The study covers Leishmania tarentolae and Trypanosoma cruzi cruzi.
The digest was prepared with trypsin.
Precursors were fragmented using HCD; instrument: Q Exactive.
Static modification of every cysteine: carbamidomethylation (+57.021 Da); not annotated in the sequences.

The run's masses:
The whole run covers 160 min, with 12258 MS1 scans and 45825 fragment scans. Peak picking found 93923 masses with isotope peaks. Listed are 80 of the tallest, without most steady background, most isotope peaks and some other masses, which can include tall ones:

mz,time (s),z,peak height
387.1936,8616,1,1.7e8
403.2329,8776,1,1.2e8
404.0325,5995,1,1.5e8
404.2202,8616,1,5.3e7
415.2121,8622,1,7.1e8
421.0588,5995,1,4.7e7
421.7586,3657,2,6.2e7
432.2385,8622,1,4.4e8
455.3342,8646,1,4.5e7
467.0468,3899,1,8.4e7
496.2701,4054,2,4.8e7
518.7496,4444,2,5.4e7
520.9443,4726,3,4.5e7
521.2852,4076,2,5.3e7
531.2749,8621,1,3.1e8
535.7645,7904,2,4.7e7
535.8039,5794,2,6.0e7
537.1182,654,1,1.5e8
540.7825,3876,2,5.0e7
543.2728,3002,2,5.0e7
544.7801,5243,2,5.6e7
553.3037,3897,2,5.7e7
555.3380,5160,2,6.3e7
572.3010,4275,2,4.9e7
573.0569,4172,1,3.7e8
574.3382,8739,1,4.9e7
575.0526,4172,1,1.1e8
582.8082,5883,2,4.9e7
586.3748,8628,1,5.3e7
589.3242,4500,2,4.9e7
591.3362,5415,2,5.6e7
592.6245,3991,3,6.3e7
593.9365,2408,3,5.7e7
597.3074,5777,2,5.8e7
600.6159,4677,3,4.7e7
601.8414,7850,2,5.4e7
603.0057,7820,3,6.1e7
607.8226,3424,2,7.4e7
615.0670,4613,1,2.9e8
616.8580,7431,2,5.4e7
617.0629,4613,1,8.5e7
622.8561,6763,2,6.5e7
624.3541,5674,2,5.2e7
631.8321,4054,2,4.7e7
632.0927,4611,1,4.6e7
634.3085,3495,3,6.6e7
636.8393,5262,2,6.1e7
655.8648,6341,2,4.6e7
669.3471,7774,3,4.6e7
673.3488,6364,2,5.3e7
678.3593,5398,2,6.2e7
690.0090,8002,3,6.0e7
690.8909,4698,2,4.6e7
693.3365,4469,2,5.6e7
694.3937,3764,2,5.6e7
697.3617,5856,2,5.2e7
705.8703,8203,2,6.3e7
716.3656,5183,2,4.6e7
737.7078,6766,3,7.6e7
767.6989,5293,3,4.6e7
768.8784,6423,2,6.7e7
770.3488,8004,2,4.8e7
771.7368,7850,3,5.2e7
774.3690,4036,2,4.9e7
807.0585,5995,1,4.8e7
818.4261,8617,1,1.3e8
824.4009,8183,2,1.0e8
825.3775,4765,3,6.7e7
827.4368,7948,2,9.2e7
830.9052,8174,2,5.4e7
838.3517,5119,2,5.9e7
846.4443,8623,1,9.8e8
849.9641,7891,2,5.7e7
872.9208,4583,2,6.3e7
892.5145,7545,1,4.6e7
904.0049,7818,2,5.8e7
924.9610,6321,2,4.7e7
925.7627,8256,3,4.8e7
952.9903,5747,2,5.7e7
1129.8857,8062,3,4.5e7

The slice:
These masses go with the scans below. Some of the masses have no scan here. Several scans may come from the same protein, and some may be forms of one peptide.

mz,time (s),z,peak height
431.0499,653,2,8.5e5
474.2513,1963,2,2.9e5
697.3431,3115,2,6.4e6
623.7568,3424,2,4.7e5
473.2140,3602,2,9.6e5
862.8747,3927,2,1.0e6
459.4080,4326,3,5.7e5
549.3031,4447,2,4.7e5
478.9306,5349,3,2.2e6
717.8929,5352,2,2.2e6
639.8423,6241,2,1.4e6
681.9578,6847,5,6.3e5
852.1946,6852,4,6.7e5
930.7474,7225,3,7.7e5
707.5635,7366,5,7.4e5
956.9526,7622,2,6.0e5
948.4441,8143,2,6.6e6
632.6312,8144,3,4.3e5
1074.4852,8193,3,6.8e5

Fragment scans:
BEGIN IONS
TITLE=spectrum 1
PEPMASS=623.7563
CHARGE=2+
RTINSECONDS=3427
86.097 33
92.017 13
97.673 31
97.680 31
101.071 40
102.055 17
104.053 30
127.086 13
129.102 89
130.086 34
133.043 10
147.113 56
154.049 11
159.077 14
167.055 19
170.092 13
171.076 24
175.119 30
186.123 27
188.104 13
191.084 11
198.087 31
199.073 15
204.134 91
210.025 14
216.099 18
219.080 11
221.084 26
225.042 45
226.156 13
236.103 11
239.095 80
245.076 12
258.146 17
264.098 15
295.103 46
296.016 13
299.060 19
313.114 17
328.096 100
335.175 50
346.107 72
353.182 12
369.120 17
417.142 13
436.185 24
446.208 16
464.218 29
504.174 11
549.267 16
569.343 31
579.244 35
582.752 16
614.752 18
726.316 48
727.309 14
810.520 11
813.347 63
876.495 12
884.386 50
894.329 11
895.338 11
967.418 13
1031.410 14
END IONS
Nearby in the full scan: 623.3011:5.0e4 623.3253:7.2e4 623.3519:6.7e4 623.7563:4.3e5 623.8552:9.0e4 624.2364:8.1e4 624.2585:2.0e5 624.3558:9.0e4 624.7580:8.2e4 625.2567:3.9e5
Best match: QSM[Oxidation]ASFDEMGK - 99%
Protein: Uncharacterized protein (LtaPh_2822600, A0A640KM97)
Fragment annotation:
mz,ion
101.071,a(1)
102.055,immonium E
104.053,immonium M
129.102,y(1)-H2O
130.086,y(1)-NH3
147.113,y(1)
159.077,AS internal
186.123,y(2)-H2O
188.104,a(2)
191.084,M[Oxidation]A-CO internal
198.087,b(2)-H2O
199.073,b(2)-NH3
204.134,y(2)
216.099,b(2)
219.080,M[Oxidation]A internal
245.076,DE internal
335.175,y(3)
346.107,b(3)-NH3
417.142,b(4)-NH3
446.208,y(4)-H2O
464.218,y(4)
504.174,b(5)-NH3
579.244,y(5)
614.752,p-H2O++
726.316,y(6)
813.347,y(7)
884.386,y(8)
894.329,b(8)-H2O
895.338,b(8)-H2O M+1
967.418,y(9)-CH4SO
1031.410,y(9)
Probable second peptide in the scan: RLALDKLCEK, charge 2, m/z 623.35; its peaks: y(3) 436.185, y(4) 549.267, b(5) 569.343, b(7) 810.520

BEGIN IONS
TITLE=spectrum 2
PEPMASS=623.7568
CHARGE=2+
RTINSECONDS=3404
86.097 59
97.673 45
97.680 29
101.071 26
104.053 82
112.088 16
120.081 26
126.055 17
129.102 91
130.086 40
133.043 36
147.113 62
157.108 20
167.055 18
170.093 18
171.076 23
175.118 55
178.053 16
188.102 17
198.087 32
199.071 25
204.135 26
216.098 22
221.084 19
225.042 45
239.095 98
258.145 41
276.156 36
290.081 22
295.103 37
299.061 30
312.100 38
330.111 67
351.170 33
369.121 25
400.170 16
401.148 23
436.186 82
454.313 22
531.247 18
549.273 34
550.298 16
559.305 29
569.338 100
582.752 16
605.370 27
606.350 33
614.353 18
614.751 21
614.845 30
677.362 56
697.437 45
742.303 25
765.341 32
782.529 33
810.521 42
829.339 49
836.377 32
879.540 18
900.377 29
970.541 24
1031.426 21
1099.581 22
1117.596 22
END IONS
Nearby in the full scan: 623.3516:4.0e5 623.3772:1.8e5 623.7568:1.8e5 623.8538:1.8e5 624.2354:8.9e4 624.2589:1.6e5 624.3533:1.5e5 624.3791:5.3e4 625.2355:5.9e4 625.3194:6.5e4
The same precursor as scan 1 and at about the same time. A modification may sit on another residue here, which would move the fragments between the two sites. Recurring here: that scan's b(2), y(1), y(2) and y(9).
Best match: QSMASFDEM[Oxidation]GK - 99%
Protein: Uncharacterized protein (LtaPh_2822600, A0A640KM97)
Fragment annotation:
mz,ion
101.071,a(1)
104.053,immonium M
120.081,immonium F
129.102,y(1)-H2O
130.086,y(1)-NH3
147.113,y(1)
188.102,a(2)
198.087,b(2)-H2O
199.071,b(2)-NH3
204.135,y(2)
216.098,b(2)
330.111,b(3)-NH3
351.170,y(3)
400.170,b(4)-H2O
401.148,b(4)-NH3
614.751,p-H2O++
742.303,y(6)
765.341,y(7)-CH4SO
829.339,y(7)
836.377,y(8)-CH4SO
900.377,y(8)
1031.426,y(9)
Probable second peptide in the scan: RLALDKLCEK, charge 2, m/z 623.35; its peaks: y(2) 276.156, y(3) 436.186, b(4) 454.313, y(4) 549.273, b(5) 569.338, y(5) 677.362, b(6) 697.437, b(7) 810.521

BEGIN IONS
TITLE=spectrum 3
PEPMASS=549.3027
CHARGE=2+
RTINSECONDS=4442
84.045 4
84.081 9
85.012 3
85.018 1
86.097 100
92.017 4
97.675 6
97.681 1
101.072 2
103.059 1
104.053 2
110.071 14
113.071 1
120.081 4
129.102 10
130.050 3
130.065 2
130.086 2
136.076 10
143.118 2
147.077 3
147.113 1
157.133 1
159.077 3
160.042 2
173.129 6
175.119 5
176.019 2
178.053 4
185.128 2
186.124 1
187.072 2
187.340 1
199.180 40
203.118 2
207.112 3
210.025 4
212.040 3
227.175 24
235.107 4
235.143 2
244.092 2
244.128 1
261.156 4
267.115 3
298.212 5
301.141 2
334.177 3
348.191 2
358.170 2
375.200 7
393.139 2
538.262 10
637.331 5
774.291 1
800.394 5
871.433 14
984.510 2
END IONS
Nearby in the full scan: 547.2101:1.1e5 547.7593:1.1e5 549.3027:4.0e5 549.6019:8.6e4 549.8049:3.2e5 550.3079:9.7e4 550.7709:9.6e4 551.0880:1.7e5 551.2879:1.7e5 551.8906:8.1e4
Best match: ILAYVYNNK - 99%
Protein: Uncharacterized protein (LtaPh_2206691, A0A640KGV0)
Fragment annotation:
mz,ion
84.081,immonium K-NH3
86.097,immonium L/I
129.102,y(1)-H2O
130.086,y(1)-NH3
136.076,immonium Y
147.113,y(1)
157.133,LA-CO internal
185.128,LA internal
199.180,a(2)
207.112,AY-CO internal
227.175,b(2)
235.107,AY internal
244.128,y(2)-NH3
261.156,y(2)
298.212,b(3)
334.177,AYV internal
348.191,LAY internal
358.170,y(3)-NH3
375.200,y(3)
538.262,y(4)
637.331,y(5)
800.394,y(6)
871.433,y(7)
984.510,y(8)

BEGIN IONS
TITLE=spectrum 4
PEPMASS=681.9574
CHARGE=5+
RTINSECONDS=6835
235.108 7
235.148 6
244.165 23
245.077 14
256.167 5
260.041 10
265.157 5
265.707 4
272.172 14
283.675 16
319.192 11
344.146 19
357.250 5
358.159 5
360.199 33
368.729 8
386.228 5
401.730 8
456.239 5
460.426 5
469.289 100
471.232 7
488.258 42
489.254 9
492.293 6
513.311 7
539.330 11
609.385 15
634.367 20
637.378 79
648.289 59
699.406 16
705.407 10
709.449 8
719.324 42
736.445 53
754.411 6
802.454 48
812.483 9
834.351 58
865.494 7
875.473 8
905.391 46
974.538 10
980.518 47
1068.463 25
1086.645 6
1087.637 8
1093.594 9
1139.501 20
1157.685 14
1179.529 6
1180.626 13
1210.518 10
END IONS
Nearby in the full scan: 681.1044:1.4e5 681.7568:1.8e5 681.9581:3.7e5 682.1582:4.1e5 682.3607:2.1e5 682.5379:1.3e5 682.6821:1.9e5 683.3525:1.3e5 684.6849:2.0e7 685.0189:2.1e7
Best match: VRVNPAVEDLSPAQQHKLVLAAYADACQQGR selected as M+1 - 98%
Protein: Uncharacterized protein (LtaPh_2206691, A0A640KGV0)
Fragment annotation:
mz,ion
235.108,AY internal
235.148,b(4)++
245.077,ED internal
256.167,LAA internal
283.675,b(5)++
319.192,b(6)++
344.146,VED internal
358.159,EDL internal
360.199,y(3)
368.729,b(7)++
469.289,b(4)
471.232,y(4)-NH3
488.258,y(4)
609.385,a(6)
637.378,b(6)
648.289,y(5)
719.324,y(6)
736.445,b(7)
834.351,y(7)
865.494,b(8)
905.391,y(8)
980.518,b(9)
1068.463,y(9)
1093.594,b(10)
1139.501,y(10)
1180.626,b(11)
1210.518,y(11)

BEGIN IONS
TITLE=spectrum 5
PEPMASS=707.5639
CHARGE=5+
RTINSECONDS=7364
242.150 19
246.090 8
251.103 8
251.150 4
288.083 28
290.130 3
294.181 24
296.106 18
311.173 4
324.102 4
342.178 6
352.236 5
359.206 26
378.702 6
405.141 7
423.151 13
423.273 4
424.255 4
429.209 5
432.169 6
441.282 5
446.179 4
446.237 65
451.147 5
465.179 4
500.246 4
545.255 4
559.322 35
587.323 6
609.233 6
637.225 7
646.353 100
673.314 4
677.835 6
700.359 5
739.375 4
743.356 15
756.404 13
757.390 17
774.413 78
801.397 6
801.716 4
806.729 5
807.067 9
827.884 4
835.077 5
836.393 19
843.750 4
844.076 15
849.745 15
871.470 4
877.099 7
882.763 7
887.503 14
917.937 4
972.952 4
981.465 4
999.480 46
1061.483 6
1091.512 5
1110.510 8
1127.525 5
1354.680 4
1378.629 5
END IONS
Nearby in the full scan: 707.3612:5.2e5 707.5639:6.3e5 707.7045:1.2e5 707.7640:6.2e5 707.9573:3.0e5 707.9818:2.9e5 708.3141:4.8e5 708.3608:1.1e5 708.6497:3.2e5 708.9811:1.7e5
Best match: unassigned

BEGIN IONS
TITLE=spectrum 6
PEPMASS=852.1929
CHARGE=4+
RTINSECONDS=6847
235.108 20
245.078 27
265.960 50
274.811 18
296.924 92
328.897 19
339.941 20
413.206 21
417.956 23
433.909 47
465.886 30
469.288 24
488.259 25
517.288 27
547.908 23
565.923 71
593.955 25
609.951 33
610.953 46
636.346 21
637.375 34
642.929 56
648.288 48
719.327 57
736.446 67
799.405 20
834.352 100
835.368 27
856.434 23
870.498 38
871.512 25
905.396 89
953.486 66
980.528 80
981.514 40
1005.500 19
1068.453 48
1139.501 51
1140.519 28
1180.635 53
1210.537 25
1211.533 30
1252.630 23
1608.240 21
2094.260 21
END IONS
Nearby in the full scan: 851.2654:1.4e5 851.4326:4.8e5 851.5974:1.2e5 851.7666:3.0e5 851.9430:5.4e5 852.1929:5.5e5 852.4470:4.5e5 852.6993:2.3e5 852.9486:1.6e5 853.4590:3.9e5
Best match: VRVNPAVEDLSPAQQHKLVLAAYADACQQGR selected as M+1 - 90%
Protein: Uncharacterized protein (LtaPh_2206691, A0A640KGV0)
Fragment annotation:
mz,ion
235.108,AY internal
245.078,ED internal
413.206,DLSP internal
469.288,b(4)
488.259,y(4)
637.375,b(6)
648.288,y(5)
719.327,y(6)
736.446,b(7)
834.352,y(7)
905.396,y(8)
980.528,b(9)
1068.453,y(9)
1139.501,y(10)
1180.635,b(11)
1210.537,y(11)
1211.533,y(11) M+1

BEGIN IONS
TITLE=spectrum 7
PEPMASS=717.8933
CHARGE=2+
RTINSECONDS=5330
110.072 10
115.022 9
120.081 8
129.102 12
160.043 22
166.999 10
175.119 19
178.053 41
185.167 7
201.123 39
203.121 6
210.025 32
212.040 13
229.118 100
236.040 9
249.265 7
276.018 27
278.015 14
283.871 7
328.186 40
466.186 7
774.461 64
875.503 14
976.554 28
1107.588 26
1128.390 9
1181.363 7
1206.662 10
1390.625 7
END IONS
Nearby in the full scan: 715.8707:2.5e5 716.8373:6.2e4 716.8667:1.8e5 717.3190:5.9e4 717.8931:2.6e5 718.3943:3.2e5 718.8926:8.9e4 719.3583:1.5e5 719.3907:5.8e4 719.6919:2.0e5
Best match: VEVMTTPGGFLKR - 99%
Protein: Uncharacterized protein (LtaPh_2206691, A0A640KGV0)
Fragment annotation:
mz,ion
120.081,immonium F
175.119,y(1)
201.123,a(2)
229.118,b(2)
328.186,b(3)
774.461,y(7)
875.503,y(8)
976.554,y(9)
1107.588,y(10)
1206.662,y(11)

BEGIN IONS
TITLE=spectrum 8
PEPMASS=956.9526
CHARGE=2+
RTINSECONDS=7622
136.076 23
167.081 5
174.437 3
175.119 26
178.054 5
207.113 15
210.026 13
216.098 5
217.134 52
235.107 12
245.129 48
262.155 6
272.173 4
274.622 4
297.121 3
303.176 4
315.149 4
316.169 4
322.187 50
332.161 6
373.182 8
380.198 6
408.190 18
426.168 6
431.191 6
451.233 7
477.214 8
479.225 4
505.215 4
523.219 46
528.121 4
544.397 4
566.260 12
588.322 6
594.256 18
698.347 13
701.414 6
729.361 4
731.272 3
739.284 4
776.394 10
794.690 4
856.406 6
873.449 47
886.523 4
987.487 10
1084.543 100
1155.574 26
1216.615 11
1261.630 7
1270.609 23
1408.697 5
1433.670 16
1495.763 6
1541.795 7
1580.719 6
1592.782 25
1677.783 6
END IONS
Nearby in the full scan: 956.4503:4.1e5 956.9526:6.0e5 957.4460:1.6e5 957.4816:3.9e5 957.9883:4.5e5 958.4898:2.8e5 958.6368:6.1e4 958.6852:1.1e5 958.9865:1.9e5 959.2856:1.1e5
Best match: AYPFYDAPNPPEFVER selected as M+1 - 90%
Protein: Uncharacterized protein (LtaPh_2624200, A0A640KK23)
Fragment annotation:
mz,ion
136.076,immonium Y
175.119,y(1)
207.113,a(2)
217.134,PF-CO internal
235.107,b(2)
245.129,PF internal
332.161,b(3)
408.190,YPF internal
426.168,FYD internal
451.233,a(4)
479.225,b(4)
523.219,PFYD internal
594.256,PFYDA internal
776.394,y(6)
856.406,y(7)-NH3
873.449,y(7)
987.487,y(8)
1084.543,y(9)
1155.574,y(10)
1270.609,y(11)
1433.670,y(12)
1580.719,y(13)
1677.783,y(14)
Probable second peptide in the scan: SERPLDYFKPFPDFR, charge 2, m/z 957.48; its peaks: y(2) 322.187, b(3) 373.182, b(6) 698.347, y(9) 1216.615, b(13) 1592.782

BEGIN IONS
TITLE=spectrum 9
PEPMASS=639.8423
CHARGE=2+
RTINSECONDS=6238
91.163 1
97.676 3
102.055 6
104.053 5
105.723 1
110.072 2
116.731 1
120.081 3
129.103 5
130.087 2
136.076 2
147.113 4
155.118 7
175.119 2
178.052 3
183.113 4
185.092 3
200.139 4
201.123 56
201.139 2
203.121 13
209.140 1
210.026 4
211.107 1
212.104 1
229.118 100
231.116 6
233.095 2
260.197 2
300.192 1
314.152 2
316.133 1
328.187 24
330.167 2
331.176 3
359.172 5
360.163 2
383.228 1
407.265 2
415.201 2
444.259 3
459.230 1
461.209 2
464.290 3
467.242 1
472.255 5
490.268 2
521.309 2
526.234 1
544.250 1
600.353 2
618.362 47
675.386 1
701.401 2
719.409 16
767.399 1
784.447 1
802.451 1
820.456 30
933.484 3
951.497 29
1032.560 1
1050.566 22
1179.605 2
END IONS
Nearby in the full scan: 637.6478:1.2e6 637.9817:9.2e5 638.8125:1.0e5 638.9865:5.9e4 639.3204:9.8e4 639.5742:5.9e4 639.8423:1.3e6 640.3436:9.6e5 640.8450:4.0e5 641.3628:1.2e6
Against scan 7, this peptide measures about 156.10 Da lighter. Recurring here: scan 7's b(2) and b(3). Moved by the same mass: that scan's y(7) to 618.362 (y(6) here), y(8) to 719.409 (y(7) here), y(9) to 820.456 (y(8) here), y(10) to 951.497 (y(9) here), y(11) to 1050.566 (y(10) here).
Best match: VEVMTTPGGFLK - 99%
Protein: Uncharacterized protein (LtaPh_2206691, A0A640KGV0)
Fragment annotation:
mz,ion
102.055,immonium E
104.053,immonium M
120.081,immonium F
129.103,y(1)-H2O
130.087,y(1)-NH3
147.113,y(1)
201.123,a(2)
203.121,VM-CO internal
211.107,b(2)-H2O
212.104,PGG internal
229.118,b(2)
231.116,VM internal
233.095,MT internal
260.197,y(2)
300.192,a(3)
328.187,b(3)
359.172,PGGF internal
407.265,y(3)
459.230,b(4)
461.209,EVMT internal
464.290,y(4)
467.242,y(9)-H2O++
472.255,PGGFL internal
521.309,y(5)
618.362,y(6)
701.401,y(7)-H2O
719.409,y(7)
802.451,y(8)-H2O
820.456,y(8)
933.484,y(9)-H2O
951.497,y(9)
1032.560,y(10)-H2O
1050.566,y(10)
1179.605,y(11)

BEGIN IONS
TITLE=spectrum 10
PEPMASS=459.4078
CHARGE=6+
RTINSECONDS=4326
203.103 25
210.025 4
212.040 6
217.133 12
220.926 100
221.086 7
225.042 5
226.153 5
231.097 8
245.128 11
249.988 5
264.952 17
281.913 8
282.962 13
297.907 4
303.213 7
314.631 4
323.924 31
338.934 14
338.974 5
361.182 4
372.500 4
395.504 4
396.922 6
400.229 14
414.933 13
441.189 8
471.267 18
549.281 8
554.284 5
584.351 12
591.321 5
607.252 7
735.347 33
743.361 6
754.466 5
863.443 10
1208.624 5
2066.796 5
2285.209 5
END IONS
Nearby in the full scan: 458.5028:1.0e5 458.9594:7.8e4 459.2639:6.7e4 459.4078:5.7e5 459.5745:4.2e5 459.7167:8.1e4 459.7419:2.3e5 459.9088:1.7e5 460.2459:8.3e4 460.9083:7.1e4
Best match: no peptide assigned

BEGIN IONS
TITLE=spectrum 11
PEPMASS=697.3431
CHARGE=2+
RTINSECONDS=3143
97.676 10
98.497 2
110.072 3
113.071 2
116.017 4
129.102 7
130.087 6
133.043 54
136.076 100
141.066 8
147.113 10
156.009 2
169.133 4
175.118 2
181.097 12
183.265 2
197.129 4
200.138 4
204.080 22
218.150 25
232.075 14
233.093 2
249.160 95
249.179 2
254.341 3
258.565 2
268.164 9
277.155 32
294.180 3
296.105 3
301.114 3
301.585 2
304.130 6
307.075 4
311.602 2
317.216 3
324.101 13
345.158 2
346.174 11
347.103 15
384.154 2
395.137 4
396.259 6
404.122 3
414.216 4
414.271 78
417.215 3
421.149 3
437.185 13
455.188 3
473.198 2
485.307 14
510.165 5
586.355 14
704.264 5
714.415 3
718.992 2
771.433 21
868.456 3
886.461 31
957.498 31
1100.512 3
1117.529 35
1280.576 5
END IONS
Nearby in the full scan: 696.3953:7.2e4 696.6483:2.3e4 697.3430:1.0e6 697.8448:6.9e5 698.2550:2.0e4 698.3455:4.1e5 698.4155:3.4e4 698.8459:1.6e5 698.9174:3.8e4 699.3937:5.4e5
Best match: unassigned

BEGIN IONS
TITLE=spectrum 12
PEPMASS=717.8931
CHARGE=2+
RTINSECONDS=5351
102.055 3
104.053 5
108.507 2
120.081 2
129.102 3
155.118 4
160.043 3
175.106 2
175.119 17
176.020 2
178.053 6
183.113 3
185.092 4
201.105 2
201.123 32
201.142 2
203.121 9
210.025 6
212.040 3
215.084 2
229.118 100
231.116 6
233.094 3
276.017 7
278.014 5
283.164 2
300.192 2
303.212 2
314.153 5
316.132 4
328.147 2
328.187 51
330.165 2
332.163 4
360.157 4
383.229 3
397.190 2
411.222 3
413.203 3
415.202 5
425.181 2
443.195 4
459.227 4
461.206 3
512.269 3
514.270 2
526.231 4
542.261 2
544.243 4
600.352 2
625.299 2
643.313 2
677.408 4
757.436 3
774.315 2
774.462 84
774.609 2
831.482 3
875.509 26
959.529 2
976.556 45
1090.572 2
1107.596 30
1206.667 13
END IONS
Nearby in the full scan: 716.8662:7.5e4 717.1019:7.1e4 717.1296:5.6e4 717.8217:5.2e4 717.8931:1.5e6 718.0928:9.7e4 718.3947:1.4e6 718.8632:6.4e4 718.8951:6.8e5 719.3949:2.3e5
The same precursor as scan 7 and at about the same time. The peaks in common include scan 7's b(2), b(3), y(1), y(7), y(8), y(9), y(10) and y(11).
Best match: VEVMTTPGGFLKR - 99%
Protein: Uncharacterized protein (LtaPh_2206691, A0A640KGV0)
Fragment annotation:
mz,ion
102.055,immonium E
104.053,immonium M
120.081,immonium F
175.119,y(1)
201.123,a(2)
203.121,VM-CO internal
215.084,MT-H2O internal
229.118,b(2)
231.116,VM internal
233.094,MT internal
300.192,a(3)
303.212,y(2)
314.153,VMT-H2O internal
328.187,b(3)
332.163,VMT internal
360.157,EVM internal
459.227,b(4)
461.206,EVMT internal
542.261,b(5)-H2O
600.352,PGGFLK internal
643.313,b(6)-H2O
677.408,y(6)
757.436,y(7)-NH3
774.462,y(7)
875.509,y(8)
959.529,y(9)-NH3
976.556,y(9)
1090.572,y(10)-NH3
1107.596,y(10)
1206.667,y(11)

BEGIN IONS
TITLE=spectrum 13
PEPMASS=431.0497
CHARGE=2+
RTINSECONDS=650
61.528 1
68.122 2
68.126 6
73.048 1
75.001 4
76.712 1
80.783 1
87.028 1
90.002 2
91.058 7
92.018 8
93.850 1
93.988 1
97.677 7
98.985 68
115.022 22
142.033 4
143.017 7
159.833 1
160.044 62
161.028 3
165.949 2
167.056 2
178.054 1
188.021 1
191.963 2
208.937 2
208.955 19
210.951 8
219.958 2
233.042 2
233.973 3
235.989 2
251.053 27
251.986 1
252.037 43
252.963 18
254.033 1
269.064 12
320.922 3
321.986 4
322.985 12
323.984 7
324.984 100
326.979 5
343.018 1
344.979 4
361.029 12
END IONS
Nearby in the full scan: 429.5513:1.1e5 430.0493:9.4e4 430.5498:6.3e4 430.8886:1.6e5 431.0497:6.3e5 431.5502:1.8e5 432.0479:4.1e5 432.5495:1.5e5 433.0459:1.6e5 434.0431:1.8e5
Best match: no confident match

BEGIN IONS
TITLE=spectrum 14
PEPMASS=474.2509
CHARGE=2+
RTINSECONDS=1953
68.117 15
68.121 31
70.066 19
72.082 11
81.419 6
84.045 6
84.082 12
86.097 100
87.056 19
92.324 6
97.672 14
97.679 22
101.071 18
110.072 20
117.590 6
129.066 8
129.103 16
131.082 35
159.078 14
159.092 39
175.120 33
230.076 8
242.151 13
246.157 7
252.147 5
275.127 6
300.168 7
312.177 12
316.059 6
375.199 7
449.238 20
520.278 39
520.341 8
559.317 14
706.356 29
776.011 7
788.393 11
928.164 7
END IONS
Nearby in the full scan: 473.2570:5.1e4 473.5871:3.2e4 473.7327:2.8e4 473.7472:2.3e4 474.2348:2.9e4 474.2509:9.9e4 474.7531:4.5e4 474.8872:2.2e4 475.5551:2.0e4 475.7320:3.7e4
Best match: GALWAHHR - 99%
Protein: Uncharacterized protein (LtaPh_2206691, A0A640KGV0)
Fragment annotation:
mz,ion
86.097,immonium L/I
101.071,a(2)
110.072,immonium H
129.066,b(2)
159.092,immonium W
175.120,y(1)
242.151,b(3)
275.127,HH internal
312.177,y(2)
449.238,y(3)
520.278,y(4)
706.356,y(5)

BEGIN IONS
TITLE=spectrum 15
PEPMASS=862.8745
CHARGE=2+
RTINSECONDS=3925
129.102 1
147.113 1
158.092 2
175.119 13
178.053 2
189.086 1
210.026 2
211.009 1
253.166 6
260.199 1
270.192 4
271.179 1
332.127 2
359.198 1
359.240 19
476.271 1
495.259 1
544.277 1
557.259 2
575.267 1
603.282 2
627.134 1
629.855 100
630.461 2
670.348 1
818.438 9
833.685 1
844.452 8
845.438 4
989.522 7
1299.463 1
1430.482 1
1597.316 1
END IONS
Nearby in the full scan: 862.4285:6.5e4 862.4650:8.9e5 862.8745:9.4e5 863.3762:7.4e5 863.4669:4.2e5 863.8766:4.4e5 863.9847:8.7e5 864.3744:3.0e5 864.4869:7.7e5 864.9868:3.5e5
Best match: none found

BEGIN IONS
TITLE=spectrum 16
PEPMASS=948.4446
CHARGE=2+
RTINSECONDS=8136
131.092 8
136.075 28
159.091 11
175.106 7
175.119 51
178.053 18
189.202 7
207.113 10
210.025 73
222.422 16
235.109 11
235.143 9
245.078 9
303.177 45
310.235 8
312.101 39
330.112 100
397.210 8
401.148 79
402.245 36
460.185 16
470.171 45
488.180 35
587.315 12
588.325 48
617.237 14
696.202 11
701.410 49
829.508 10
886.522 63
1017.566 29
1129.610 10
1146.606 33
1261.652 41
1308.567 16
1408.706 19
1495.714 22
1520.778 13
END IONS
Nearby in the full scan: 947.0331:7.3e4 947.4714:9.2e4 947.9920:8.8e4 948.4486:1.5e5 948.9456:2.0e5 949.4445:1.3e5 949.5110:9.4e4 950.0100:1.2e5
Best match: [Gln->pyro-Glu]-QSMASFDEMGKLWVQR - 99%
Protein: Uncharacterized protein (LtaPh_2822600, A0A640KM97)
Fragment annotation:
mz,ion
159.091,immonium W
175.119,y(1)
207.113,SF-CO internal
235.109,SF internal
245.078,DE internal
303.177,y(2)
312.101,b(3)-H2O
330.112,b(3)
401.148,b(4)
402.245,y(3)
460.185,a(5)
470.171,b(5)-H2O
488.180,b(5)
588.325,y(4)
617.237,b(6)-H2O
701.410,y(5)
829.508,y(6)
886.522,y(7)
1017.566,y(8)
1146.606,y(9)
1308.567,b(12)
1408.706,y(11)

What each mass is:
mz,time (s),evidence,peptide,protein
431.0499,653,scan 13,unassigned,-
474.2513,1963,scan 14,GALWAHHR,Uncharacterized protein (A0A640KGV0)
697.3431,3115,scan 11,unassigned,-
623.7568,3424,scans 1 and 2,QSM[Oxidation]ASFDEMGK,Uncharacterized protein (A0A640KM97)
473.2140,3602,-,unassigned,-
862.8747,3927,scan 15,unassigned,-
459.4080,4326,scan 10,unassigned,-
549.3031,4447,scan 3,ILAYVYNNK,Uncharacterized protein (A0A640KGV0)
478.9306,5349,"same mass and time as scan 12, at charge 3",VEVMTTPGGFLKR,Uncharacterized protein (A0A640KGV0)
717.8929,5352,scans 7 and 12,VEVMTTPGGFLKR,Uncharacterized protein (A0A640KGV0)
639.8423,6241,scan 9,VEVMTTPGGFLK,Uncharacterized protein (A0A640KGV0)
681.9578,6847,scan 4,VRVNPAVEDLSPAQQHKLVLAAYADACQQGR selected as M+1,Uncharacterized protein (A0A640KGV0)
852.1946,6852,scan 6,VRVNPAVEDLSPAQQHKLVLAAYADACQQGR selected as M+1,Uncharacterized protein (A0A640KGV0)
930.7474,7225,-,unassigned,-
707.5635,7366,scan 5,unassigned,-
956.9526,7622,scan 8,AYPFYDAPNPPEFVER selected as M+1,Uncharacterized protein (A0A640KK23)
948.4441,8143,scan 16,[Gln->pyro-Glu]-QSMASFDEMGKLWVQR,Uncharacterized protein (A0A640KM97)
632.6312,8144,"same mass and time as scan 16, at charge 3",[Gln->pyro-Glu]-QSMASFDEMGKLWVQR,Uncharacterized protein (A0A640KM97)
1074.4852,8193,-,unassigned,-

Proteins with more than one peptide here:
- Scans 1, 2 and 16: 2 peptides of Uncharacterized protein (LtaPh_2822600, A0A640KM97). These scans cover residues 306-321 of its 330 residues.
- Scans 3, 4, 6, 7, 9, 12 and 14: 5 peptides of Uncharacterized protein (LtaPh_2206691, A0A640KGV0). These scans cover residues 13-20, 31-39 and 60-103 of its 302 residues.